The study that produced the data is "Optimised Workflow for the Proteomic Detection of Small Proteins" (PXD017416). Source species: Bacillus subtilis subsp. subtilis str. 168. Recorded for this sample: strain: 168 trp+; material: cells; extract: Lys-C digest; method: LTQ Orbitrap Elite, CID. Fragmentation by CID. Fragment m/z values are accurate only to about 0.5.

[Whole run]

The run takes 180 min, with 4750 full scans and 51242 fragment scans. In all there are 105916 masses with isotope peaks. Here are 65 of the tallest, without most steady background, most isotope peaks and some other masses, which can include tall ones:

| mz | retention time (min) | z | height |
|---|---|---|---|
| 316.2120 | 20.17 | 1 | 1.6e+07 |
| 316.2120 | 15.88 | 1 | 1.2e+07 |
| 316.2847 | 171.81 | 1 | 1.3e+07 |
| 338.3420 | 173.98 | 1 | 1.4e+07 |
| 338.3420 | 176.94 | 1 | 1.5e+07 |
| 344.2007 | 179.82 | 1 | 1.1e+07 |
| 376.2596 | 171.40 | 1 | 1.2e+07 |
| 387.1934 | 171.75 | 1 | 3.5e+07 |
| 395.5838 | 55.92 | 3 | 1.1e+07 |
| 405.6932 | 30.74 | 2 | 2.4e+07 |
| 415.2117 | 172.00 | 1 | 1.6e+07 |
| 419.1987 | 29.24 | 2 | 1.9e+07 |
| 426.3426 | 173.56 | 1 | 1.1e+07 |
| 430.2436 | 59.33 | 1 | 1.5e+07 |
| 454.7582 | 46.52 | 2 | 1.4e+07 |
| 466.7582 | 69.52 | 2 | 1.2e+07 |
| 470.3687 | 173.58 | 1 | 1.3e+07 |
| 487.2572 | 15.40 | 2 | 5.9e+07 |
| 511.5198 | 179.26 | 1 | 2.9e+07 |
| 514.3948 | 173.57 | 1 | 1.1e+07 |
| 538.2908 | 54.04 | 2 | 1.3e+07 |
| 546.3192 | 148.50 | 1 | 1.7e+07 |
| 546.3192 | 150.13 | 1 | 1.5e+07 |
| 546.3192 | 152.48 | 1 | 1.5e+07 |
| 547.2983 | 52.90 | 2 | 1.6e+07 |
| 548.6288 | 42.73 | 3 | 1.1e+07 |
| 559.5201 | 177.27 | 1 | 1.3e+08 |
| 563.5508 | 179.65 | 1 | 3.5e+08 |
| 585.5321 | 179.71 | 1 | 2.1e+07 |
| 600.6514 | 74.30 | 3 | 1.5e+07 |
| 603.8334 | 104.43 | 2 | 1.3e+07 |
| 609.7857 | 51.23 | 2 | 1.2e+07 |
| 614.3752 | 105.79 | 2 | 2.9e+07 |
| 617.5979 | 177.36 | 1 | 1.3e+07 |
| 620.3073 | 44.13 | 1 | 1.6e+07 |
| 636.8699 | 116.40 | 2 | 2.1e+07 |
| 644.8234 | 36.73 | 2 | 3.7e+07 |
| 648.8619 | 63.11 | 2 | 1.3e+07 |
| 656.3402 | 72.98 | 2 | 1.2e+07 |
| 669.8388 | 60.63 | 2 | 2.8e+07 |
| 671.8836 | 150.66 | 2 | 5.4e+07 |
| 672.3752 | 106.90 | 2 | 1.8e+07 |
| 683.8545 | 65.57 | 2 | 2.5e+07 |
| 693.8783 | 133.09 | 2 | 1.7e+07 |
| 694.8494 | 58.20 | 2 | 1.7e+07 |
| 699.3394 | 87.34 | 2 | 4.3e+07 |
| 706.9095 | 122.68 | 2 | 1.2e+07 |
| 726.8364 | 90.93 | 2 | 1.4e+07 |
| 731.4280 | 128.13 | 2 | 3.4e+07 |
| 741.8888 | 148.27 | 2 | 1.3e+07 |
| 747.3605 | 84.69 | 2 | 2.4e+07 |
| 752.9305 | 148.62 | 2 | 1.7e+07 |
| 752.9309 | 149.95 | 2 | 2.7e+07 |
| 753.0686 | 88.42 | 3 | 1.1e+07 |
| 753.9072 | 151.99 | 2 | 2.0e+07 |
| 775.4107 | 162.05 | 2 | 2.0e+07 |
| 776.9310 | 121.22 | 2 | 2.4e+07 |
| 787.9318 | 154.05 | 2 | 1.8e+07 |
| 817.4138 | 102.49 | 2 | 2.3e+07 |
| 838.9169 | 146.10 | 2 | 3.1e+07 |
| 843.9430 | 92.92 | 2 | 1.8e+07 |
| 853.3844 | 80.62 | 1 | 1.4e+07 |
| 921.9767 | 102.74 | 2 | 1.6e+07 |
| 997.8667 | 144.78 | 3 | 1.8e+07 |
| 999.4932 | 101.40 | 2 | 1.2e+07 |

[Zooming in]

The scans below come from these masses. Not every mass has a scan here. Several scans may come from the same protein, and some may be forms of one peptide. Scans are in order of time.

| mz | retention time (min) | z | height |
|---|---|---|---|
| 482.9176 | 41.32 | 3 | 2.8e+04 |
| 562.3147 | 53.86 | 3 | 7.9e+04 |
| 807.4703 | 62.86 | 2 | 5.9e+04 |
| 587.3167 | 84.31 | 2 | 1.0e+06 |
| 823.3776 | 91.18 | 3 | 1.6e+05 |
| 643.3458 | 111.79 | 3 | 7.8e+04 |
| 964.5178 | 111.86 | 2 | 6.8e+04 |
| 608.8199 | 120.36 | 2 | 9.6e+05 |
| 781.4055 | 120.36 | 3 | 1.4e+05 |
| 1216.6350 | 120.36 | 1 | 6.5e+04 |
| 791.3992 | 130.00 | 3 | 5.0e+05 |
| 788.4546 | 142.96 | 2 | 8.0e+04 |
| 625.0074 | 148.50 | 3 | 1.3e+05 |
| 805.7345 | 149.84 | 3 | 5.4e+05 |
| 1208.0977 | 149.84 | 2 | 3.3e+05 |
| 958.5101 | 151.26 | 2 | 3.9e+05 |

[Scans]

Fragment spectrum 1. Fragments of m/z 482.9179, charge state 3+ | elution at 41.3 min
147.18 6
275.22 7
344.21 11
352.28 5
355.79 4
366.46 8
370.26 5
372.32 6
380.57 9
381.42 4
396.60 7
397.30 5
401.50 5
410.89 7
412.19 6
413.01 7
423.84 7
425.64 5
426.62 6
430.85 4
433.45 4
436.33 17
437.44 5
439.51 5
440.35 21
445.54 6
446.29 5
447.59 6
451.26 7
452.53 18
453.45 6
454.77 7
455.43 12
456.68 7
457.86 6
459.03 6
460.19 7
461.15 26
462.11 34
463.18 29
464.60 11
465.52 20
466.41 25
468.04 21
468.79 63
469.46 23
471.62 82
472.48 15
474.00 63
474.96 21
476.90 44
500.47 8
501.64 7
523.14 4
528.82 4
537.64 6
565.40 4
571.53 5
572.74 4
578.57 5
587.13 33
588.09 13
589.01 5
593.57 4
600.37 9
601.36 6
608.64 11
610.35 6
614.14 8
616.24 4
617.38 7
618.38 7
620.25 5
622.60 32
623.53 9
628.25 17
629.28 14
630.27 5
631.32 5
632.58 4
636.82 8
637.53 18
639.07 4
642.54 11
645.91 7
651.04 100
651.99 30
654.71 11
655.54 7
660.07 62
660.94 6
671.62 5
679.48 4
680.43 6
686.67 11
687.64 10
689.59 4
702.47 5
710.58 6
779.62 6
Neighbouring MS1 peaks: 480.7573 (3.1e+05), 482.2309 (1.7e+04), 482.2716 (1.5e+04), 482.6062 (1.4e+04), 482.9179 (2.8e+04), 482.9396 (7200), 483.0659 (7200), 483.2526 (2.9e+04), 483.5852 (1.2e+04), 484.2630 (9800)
Fragment assignments: 275.22 -> y(3); 380.57 -> b(6)^2+; 466.41 -> y(9)^2+; 476.90 -> parent-18^3+; 587.13 -> b(10)^2+; 622.60 -> b(11)^2+; 651.04 -> b(12)^2+
ID: [+43.0058]-MARNWGSRVAAGK [moderate]
Source protein: Proline dehydrogenase 2 (putB, P94390), if the peptide is right

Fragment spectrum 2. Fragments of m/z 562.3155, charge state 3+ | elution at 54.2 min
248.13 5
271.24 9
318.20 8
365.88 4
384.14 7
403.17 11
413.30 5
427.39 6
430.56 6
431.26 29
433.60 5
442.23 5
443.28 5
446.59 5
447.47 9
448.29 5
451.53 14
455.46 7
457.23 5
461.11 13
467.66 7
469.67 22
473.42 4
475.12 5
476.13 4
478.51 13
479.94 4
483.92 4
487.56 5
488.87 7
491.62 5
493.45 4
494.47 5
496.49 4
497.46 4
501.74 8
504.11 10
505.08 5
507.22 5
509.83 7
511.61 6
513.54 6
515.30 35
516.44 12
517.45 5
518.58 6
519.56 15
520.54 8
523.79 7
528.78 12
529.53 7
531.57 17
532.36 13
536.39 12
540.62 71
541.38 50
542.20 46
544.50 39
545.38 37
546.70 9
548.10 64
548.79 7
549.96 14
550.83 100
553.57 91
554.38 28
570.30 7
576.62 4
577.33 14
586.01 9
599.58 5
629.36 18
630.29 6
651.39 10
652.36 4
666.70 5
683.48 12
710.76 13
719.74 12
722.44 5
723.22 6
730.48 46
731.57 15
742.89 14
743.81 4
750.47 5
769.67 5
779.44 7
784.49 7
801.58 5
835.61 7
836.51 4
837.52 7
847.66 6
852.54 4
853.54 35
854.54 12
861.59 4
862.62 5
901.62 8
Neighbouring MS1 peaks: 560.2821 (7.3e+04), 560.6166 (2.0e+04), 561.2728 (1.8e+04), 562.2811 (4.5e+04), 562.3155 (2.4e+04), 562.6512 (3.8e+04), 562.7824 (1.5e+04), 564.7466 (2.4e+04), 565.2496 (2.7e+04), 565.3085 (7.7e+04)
Fragment assignments: 248.13 -> y(2); 451.53 -> y(8)^2+; 478.51 -> b(8)^2+; 515.30 -> y(5); 516.44 -> y(5) isotope; 528.78 -> b(9)^2+; 570.30 -> b(5); 586.01 -> b(10)^2+; 629.36 -> y(6); 630.29 -> y(6) isotope; 683.48 -> b(6); 719.74 -> b(13)^2+; 730.48 -> y(7); 731.57 -> y(7) isotope; 784.49 -> b(7); 901.62 -> y(8)
ID: GQRIDLTK[+43.0058]TNPGLTK [strong]
Source protein: Uncharacterized protein YceE (yceE, O34384)

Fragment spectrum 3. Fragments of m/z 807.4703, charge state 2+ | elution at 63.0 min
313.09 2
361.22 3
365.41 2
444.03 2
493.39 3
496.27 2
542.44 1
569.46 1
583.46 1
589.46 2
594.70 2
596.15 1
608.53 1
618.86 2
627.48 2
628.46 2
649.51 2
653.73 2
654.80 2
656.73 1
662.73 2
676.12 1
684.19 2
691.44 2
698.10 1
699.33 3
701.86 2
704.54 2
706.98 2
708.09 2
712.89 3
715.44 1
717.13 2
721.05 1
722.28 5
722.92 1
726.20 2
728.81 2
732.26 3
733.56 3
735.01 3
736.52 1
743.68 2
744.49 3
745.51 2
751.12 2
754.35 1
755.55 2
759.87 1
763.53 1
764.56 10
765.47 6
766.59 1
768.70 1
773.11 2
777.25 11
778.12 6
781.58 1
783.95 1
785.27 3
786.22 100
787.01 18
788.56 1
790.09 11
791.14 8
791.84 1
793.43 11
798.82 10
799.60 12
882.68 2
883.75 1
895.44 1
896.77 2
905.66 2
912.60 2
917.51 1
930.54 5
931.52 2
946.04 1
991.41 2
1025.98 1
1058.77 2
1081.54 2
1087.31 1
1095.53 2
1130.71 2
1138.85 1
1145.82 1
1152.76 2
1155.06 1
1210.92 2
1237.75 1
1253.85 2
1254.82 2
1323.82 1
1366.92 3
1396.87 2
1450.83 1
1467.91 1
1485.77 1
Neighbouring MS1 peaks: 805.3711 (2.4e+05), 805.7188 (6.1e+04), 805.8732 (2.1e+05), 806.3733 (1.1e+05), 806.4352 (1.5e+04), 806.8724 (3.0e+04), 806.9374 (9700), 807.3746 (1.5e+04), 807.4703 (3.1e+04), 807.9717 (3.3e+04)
Fragment assignments: none made
ID: unidentified

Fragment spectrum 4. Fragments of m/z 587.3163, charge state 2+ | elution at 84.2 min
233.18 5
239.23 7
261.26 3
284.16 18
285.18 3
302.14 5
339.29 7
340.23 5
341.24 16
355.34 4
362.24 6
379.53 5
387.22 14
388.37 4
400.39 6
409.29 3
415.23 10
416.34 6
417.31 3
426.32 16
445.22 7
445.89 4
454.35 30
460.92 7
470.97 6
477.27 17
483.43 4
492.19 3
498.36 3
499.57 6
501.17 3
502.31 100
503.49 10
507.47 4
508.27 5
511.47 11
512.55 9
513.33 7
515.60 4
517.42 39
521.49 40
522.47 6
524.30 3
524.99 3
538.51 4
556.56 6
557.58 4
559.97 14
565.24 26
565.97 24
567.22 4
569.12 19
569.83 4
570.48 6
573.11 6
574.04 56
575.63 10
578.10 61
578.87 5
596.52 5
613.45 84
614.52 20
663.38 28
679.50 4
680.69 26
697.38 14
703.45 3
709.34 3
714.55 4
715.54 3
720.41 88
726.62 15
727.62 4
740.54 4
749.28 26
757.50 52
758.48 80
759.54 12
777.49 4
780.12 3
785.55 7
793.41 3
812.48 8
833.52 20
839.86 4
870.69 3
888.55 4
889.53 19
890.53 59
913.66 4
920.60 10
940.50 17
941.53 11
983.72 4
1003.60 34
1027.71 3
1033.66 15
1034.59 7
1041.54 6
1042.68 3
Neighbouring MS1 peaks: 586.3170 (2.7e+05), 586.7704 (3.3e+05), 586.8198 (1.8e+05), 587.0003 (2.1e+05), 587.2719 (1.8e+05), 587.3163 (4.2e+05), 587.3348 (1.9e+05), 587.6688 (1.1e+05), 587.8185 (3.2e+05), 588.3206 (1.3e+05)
Fragment assignments: 261.26 -> y(2); 284.16 -> b(3); 341.24 -> b(4); 362.24 -> y(3); 454.35 -> b(5); 477.27 -> y(4); 483.43 -> a(6); 502.31 -> y(9)^2+; 511.47 -> b(6); 578.10 -> parent-18^2+; 663.38 -> y(5); 679.50 -> b(7)-18; 697.38 -> b(7); 720.41 -> y(6); 812.48 -> b(8); 833.52 -> y(7); 890.53 -> y(8); 913.66 -> b(9); 1003.60 -> y(9); 1027.71 -> b(10)
ID: AVIGLGWDTNK [very strong]
Source protein: Uncharacterized protein YceE (yceE, O34384)

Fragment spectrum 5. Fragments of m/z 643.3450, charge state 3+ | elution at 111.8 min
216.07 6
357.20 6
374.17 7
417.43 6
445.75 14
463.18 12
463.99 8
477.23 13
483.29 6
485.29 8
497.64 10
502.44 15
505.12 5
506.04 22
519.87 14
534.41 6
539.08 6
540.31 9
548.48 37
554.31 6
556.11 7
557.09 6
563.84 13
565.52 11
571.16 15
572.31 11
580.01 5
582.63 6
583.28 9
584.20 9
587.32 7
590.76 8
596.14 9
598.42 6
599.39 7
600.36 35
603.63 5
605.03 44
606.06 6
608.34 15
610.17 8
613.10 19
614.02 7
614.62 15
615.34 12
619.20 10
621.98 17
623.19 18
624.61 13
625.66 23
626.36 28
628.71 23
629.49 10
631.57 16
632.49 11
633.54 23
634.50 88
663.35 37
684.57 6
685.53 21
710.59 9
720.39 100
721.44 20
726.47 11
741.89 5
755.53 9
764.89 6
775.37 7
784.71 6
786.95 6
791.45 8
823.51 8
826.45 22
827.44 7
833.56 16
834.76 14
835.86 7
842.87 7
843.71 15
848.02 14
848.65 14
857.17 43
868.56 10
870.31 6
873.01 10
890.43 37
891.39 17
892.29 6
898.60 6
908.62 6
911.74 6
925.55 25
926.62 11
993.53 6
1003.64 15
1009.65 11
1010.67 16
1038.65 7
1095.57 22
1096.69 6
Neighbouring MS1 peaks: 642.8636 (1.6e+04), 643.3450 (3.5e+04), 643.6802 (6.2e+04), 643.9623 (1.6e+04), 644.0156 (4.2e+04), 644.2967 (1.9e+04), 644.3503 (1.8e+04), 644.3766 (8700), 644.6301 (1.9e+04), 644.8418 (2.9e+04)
Compared with scan 4, the neutral mass is about 754.40 Da heavier. Recurring here: scan 4's y(4), y(5), y(6), y(7), y(8), y(9) and y(9)^2+. Moved by the same mass: that scan's b(3) to 1038.65 (b(10) here), b(4) to 1095.57 (b(11) here).
Fragment assignments: 216.07 -> b(2); 445.75 -> y(8)^2+; 477.23 -> y(4); 483.29 -> b(5); 502.44 -> y(9)^2+; 519.87 -> b(10)^2+; 548.48 -> b(11)^2+; 587.32 -> y(11)^2+; 605.03 -> b(12)^2+; 633.54 -> b(13)^2+; 663.35 -> y(5); 720.39 -> y(6); 721.44 -> y(6) isotope; 726.47 -> b(14)^2+; 755.53 -> b(7); 826.45 -> b(8); 827.44 -> b(8) isotope; 833.56 -> y(7); 857.17 -> y(16)^2+; 890.43 -> y(8); 891.39 -> y(8) isotope; 925.55 -> b(9); 926.62 -> b(9) isotope; 1003.64 -> y(9); 1038.65 -> b(10); 1095.57 -> b(11); 1096.69 -> b(11) isotope
ID: TNPGLTK[+43.0058]AVIGLGWDTNK [strong]
Source protein: Uncharacterized protein YceE (yceE, O34384)

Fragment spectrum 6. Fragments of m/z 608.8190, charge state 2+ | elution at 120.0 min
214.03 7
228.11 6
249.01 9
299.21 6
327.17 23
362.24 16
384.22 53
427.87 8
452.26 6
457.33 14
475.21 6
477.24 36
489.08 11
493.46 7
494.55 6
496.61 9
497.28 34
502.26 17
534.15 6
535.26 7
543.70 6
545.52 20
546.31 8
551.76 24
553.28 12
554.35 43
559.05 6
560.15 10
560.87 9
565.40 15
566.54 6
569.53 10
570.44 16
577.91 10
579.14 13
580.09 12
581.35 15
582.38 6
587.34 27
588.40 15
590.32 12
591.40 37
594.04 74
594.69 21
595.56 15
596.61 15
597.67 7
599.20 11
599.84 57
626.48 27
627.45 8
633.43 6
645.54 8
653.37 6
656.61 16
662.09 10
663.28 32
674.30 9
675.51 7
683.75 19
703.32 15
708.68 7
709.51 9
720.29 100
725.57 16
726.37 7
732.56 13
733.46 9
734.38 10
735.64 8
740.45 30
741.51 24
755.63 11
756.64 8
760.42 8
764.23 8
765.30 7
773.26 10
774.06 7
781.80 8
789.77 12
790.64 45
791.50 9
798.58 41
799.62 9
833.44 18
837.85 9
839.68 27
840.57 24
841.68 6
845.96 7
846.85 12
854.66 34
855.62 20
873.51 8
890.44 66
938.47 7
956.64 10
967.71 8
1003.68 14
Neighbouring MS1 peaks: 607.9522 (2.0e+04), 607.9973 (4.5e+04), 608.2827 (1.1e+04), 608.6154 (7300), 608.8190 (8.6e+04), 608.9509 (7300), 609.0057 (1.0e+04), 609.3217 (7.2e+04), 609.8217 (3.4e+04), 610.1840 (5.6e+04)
Against scan 4, this peptide measures about 43.01 Da heavier. Recurring here: scan 4's y(3), y(4), y(5), y(6), y(7), y(8) and y(9)^2+. Shifted by that mass: scan 4's b(3) to 327.17, b(4) to 384.22, b(5) to 497.28, b(6) to 554.35, b(7) to 740.45.
Fragment assignments: 214.03 -> b(2); 299.21 -> a(3); 327.17 -> b(3); 362.24 -> y(3); 384.22 -> b(4); 477.24 -> y(4); 497.28 -> b(5); 502.26 -> y(9)^2+; 551.76 -> y(10)^2+; 554.35 -> b(6); 599.84 -> parent-18^2+; 663.28 -> y(5); 703.32 -> y(6)-17; 720.29 -> y(6); 740.45 -> b(7); 833.44 -> y(7); 890.44 -> y(8); 938.47 -> b(9)-18
ID: [+43.0058]-AVIGLGWDTNK [strong]
Source protein: Uncharacterized protein YceE (yceE, O34384)

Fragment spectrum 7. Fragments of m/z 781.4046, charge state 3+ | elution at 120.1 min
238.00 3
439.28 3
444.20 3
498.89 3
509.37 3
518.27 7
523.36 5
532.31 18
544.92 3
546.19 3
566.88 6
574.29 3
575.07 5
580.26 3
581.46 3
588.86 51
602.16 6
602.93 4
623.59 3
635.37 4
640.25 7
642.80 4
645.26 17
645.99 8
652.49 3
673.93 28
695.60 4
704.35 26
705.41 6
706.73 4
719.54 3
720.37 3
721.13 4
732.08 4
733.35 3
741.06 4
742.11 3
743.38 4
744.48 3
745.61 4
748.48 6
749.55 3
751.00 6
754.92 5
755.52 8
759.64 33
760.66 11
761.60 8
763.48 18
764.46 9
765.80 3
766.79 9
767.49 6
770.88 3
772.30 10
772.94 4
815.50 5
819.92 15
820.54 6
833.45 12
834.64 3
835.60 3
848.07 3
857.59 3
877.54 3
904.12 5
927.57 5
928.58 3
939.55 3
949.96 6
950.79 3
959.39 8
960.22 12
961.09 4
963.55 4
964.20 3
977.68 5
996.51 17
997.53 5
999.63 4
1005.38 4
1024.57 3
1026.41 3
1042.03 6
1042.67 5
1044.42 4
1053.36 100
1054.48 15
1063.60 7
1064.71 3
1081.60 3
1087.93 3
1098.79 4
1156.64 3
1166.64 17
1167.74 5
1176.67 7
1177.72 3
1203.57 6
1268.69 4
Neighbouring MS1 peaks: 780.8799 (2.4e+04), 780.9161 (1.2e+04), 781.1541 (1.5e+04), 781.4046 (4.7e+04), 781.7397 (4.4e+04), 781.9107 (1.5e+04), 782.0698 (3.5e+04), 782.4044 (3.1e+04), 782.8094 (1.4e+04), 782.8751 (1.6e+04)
Fragment assignments: 238.00 -> b(2); 532.31 -> b(9)^2+; 588.86 -> b(10)^2+; 645.26 -> b(11)^2+; 673.93 -> b(12)^2+; 704.35 -> y(6); 705.41 -> y(6) isotope; 819.92 -> b(14)^2+; 833.45 -> y(7); 834.64 -> y(7) isotope; 996.51 -> y(8); 997.53 -> y(8) isotope; 1042.03 -> b(18)^2+; 1053.36 -> y(18)^2+; 1063.60 -> b(9); 1064.71 -> b(9) isotope; 1166.64 -> y(10); 1167.74 -> y(10) isotope; 1176.67 -> b(10); 1177.72 -> b(10) isotope
ID: [+43.0058]-GHPIGRDTWLLGYEPAFELK [moderate]
Source protein: Uncharacterized HTH-type transcriptional regulator YkuM (ykuM, O34827), if the peptide is right

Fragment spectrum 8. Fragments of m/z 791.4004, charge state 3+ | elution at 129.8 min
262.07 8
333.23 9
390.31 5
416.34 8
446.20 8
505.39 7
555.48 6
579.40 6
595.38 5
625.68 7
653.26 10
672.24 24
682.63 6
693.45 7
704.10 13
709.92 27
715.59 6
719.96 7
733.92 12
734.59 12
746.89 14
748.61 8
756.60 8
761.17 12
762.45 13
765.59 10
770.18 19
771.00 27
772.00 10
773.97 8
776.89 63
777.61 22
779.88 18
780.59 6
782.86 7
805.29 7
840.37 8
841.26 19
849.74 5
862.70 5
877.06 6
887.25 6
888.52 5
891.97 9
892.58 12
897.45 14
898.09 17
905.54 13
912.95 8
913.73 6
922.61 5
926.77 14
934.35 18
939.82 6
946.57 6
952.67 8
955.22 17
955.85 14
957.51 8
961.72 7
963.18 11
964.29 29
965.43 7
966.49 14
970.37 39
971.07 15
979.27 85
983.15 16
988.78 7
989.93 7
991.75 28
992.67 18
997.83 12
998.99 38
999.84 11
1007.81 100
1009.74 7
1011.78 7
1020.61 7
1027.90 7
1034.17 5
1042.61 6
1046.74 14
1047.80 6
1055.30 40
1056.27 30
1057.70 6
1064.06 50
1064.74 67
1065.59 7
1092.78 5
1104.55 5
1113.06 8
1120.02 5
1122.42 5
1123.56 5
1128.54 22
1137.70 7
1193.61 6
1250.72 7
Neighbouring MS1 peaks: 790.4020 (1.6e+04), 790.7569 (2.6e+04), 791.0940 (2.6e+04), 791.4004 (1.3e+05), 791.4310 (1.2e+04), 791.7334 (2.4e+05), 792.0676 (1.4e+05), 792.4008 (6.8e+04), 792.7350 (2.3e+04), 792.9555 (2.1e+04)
Fragment assignments: 262.07 -> b(2); 333.23 -> b(3); 416.34 -> y(4); 446.20 -> b(4); 579.40 -> y(5); 693.45 -> y(6); 762.45 -> b(16)^2+; 840.37 -> b(17)^2+; 891.97 -> y(17)^2+; 897.45 -> b(18)^2+; 964.29 -> y(19)^2+; 970.37 -> b(19)-18^2+ or b(19)-17^2+; 979.27 -> b(19)^2+; 1007.81 -> b(20)^2+; 1020.61 -> y(20)^2+; 1064.06 -> b(21)^2+; 1113.06 -> y(22)^2+; 1128.54 -> b(22)^2+; 1193.61 -> y(10); 1250.72 -> b(14)
ID: FNAIGSGFSGGLAALC[+57.0215]RNYGLQV [very strong]
Source protein: Uncharacterized protein YceE (yceE, O34384)

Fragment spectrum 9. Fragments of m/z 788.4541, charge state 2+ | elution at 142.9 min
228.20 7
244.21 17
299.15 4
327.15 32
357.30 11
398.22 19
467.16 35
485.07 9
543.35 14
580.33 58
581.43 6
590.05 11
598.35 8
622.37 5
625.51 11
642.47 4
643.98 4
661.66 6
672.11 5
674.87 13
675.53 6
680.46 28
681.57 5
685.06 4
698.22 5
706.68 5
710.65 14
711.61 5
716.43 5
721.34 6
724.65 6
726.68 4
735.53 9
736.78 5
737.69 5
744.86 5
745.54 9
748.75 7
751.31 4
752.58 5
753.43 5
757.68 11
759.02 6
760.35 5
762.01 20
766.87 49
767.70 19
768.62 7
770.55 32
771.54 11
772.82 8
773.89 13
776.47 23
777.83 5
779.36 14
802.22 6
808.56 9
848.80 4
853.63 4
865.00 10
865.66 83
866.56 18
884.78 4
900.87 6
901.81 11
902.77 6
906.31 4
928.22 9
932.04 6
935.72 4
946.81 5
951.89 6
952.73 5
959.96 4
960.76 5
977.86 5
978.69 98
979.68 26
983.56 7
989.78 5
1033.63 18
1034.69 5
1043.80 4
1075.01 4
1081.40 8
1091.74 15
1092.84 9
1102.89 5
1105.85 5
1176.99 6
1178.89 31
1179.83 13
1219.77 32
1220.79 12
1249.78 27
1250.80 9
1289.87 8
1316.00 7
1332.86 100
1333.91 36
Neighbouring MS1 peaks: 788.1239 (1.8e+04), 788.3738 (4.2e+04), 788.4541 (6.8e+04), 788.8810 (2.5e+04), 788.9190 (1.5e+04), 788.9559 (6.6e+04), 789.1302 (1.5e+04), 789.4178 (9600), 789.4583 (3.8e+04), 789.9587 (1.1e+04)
Fragment assignments: 228.20 -> b(2); 244.21 -> y(2); 327.15 -> b(3); 357.30 -> y(3); 398.22 -> b(4); 543.35 -> y(4); 580.33 -> b(6)-18; 581.43 -> b(6)-18 isotope; 590.05 -> y(10)^2+; 598.35 -> b(6); 625.51 -> y(11)^2+; 674.87 -> y(12)^2+; 680.46 -> y(5); 681.57 -> y(5) isotope; 710.65 -> y(13)^2+; 779.36 -> parent-18^2+; 808.56 -> y(6); 865.66 -> y(7); 866.56 -> y(7) isotope; 978.69 -> y(8); 979.68 -> y(8) isotope; 1033.63 -> b(10); 1034.69 -> b(10) isotope; 1091.74 -> y(9); 1092.84 -> y(9) isotope; 1178.89 -> y(10); 1179.83 -> y(10) isotope; 1219.77 -> b(11); 1220.79 -> b(11) isotope; 1249.78 -> y(11); 1250.80 -> y(11) isotope; 1332.86 -> b(12); 1333.91 -> b(12) isotope
ID: [+43.0058]-LAVASIIGQHWLPK [strong]
Source protein: Uncharacterized HTH-type transcriptional regulator YkuM (ykuM, O34827)

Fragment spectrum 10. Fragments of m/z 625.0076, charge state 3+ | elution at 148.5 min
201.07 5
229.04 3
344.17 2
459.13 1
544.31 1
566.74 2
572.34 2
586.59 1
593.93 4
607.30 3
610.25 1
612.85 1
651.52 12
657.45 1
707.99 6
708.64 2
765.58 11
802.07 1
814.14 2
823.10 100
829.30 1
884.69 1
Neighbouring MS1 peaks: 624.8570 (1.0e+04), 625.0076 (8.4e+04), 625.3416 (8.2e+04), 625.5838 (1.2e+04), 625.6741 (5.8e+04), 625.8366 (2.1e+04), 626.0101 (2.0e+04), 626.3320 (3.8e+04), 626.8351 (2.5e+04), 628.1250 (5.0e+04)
Fragment assignments: 201.07 -> a(2); 229.04 -> b(2); 572.34 -> b(5); 593.93 -> y(10)^2+; 651.52 -> y(11)^2+; 707.99 -> y(12)^2+; 765.58 -> y(13)^2+; 823.10 -> y(14)^2+
ID: DIDDLDSLNPFLRLVK [strong]
Source protein: Proline dehydrogenase 2 (putB, P94390)

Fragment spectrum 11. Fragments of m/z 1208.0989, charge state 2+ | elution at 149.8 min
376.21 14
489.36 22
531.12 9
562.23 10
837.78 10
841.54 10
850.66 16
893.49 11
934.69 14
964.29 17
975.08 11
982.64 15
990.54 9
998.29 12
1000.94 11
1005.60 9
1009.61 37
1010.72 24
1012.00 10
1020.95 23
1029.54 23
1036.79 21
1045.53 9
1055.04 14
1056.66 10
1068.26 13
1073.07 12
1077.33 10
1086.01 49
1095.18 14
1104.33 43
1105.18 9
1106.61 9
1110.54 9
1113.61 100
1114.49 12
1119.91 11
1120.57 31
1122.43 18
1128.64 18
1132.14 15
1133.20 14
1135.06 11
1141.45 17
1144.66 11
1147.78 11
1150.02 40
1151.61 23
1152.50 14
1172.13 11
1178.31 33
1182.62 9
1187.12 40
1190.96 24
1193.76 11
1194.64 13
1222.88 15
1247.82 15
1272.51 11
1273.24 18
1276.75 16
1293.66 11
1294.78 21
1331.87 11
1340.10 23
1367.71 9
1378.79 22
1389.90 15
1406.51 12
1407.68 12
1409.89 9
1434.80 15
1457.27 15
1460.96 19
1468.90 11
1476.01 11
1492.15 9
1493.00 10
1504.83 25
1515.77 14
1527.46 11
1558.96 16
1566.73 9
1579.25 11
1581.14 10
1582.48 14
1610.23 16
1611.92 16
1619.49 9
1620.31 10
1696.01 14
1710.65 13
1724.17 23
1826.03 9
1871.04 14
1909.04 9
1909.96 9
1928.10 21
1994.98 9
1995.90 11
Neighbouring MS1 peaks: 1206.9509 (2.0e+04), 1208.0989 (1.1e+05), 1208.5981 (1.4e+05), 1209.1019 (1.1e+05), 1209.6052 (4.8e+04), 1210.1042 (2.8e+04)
Compared with scan 8, the neutral mass is about 43.00 Da heavier. Shared peaks include scan 8's y(10). Moved by the same mass, divided by the ion's charge: scan 8's b(3) to 376.21, b(4) to 489.36, b(14) to 1293.66, b(21)^2+ to 1086.01, b(22)^2+ to 1150.02.
Fragment assignments: 376.21 -> b(3); 489.36 -> b(4); 964.29 -> y(19)^2+ or b(10)-17; 1009.61 -> y(8); 1010.72 -> y(8) isotope; 1086.01 -> b(21)^2+; 1104.33 -> y(22)-18^2+ or y(9)-18; 1150.02 -> b(22)^2+; 1151.61 -> b(12); 1152.50 -> b(12) isotope; 1193.76 -> y(10); 1276.75 -> b(14)-17; 1293.66 -> b(14); 1434.80 -> y(13); 1566.73 -> b(16); 1909.04 -> y(19)-18; 1909.96 -> y(19)-18 isotope
ID: [+43.0058]-FNAIGSGFSGGLAALC[+57.0215]RNYGLQV [strong]
Source protein: Uncharacterized protein YceE (yceE, O34384)

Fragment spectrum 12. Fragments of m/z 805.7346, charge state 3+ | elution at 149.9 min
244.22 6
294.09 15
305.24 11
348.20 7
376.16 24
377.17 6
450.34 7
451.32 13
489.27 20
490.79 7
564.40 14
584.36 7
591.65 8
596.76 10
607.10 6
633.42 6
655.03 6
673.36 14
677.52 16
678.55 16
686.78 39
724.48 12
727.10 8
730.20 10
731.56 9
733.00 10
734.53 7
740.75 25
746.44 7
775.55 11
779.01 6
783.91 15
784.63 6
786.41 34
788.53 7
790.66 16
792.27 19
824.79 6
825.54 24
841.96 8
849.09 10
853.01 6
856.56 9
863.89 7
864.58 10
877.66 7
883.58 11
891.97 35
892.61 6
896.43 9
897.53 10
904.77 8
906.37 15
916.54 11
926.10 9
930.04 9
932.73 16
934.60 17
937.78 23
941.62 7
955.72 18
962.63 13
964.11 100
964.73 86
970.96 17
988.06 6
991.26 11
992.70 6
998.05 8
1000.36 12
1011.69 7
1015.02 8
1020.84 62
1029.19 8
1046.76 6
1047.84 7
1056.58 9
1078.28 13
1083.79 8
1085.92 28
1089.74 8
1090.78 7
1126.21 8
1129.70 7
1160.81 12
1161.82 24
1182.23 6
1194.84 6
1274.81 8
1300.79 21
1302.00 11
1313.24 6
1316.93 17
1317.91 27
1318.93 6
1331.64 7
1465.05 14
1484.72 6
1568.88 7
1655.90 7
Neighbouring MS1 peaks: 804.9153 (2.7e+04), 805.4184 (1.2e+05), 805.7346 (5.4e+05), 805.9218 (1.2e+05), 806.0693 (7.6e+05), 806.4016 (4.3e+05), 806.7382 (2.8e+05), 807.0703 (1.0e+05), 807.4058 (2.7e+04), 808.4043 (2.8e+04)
Fragment assignments: 305.24 -> b(2); 348.20 -> a(3); 376.16 -> b(3); 377.17 -> b(3) isotope; 489.27 -> b(4); 633.42 -> b(6); 673.36 -> b(7)-17; 746.44 -> y(14)^2+; 783.91 -> b(16)^2+; 853.01 -> b(17)-18^2+; 891.97 -> y(17)^2+; 896.43 -> a(9); 906.37 -> b(9)-18; 964.11 -> y(19)^2+; 1000.36 -> b(19)^2+; 1011.69 -> y(20)-18^2+; 1020.84 -> y(20)^2+; 1029.19 -> b(20)^2+; 1085.92 -> b(21)^2+
ID: [+43.0058]-FNAIGSGFSGGLAALC[+57.0215]RNYGLQV [weak]
Source protein: Uncharacterized protein YceE (yceE, O34384), if the peptide is right

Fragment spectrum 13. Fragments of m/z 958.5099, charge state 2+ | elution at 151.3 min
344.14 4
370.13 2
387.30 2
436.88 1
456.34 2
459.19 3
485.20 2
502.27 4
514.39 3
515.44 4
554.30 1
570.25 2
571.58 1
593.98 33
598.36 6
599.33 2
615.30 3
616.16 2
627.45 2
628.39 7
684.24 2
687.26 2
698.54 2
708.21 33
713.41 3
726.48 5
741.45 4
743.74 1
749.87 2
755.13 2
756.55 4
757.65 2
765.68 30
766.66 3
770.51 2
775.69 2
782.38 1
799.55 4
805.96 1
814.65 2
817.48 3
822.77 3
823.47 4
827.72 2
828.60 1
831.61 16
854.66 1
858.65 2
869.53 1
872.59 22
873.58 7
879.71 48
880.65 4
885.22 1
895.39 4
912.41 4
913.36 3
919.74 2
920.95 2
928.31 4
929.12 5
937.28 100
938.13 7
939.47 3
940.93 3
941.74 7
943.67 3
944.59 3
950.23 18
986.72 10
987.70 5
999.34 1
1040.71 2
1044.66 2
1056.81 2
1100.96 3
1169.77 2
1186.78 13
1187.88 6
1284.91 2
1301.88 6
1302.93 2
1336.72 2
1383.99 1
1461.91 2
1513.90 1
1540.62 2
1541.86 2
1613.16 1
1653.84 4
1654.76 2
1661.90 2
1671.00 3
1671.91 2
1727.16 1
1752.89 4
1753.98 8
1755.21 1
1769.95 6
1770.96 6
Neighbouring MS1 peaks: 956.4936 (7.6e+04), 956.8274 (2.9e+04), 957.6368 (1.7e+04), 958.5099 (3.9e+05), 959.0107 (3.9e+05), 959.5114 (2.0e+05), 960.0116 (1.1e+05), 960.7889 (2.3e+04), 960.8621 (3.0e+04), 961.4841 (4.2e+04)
Compared with scan 10, the neutral mass is about 43.00 Da heavier. Recurring here: scan 10's y(10)^2+, y(12)^2+ and y(13)^2+. Shifted by that mass: scan 10's b(5) to 615.30.
Fragment assignments: 502.27 -> b(4); 515.44 -> y(4); 593.98 -> y(10)^2+; 615.30 -> b(5); 628.39 -> y(5); 708.21 -> y(12)^2+; 765.68 -> y(13)^2+; 817.48 -> b(7); 872.59 -> y(7); 873.58 -> y(7) isotope; 879.71 -> y(15)^2+; 912.41 -> b(8)-18; 986.72 -> y(8); 987.70 -> y(8) isotope; 1186.78 -> y(10); 1187.88 -> y(10) isotope; 1301.88 -> y(11); 1302.93 -> y(11) isotope; 1653.84 -> b(14)-17; 1654.76 -> b(14)-17 isotope; 1671.00 -> b(14); 1671.91 -> b(14) isotope; 1752.89 -> b(15)-17; 1769.95 -> b(15); 1770.96 -> b(15) isotope
ID: [+43.0058]-DIDDLDSLNPFLRLVK [strong]
Source protein: Proline dehydrogenase 2 (putB, P94390)

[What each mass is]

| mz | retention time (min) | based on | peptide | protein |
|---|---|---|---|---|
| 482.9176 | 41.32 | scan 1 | [+43.0058]-MARNWGSRVAAGK (uncertain) | putB, if the peptide is right |
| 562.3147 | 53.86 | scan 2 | GQRIDLTK[+43.0058]TNPGLTK | yceE |
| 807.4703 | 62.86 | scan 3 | unassigned | - |
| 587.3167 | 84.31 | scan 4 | AVIGLGWDTNK | yceE |
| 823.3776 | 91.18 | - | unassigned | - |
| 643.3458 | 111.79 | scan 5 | TNPGLTK[+43.0058]AVIGLGWDTNK | yceE |
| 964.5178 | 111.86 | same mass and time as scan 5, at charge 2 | TNPGLTK[+43.0058]AVIGLGWDTNK | yceE |
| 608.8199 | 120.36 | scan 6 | [+43.0058]-AVIGLGWDTNK | yceE |
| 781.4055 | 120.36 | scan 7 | [+43.0058]-GHPIGRDTWLLGYEPAFELK (uncertain) | ykuM, if the peptide is right |
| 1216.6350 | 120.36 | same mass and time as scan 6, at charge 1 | [+43.0058]-AVIGLGWDTNK | yceE |
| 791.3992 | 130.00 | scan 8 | FNAIGSGFSGGLAALC[+57.0215]RNYGLQV | yceE |
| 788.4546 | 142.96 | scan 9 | [+43.0058]-LAVASIIGQHWLPK | ykuM |
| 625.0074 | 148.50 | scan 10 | DIDDLDSLNPFLRLVK | putB |
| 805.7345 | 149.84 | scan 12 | [+43.0058]-FNAIGSGFSGGLAALC[+57.0215]RNYGLQV (only a guess) | yceE, if the peptide is right |
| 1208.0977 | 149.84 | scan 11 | [+43.0058]-FNAIGSGFSGGLAALC[+57.0215]RNYGLQV | yceE |
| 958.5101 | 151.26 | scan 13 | [+43.0058]-DIDDLDSLNPFLRLVK | putB |

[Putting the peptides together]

- Scans 2, 4, 5, 6, 8 and 11: 4 peptides of Uncharacterized protein YceE (yceE, O34384). These scans cover residues 8-33 and 170-192 of its 192 residues. Scan 12 may belong here too.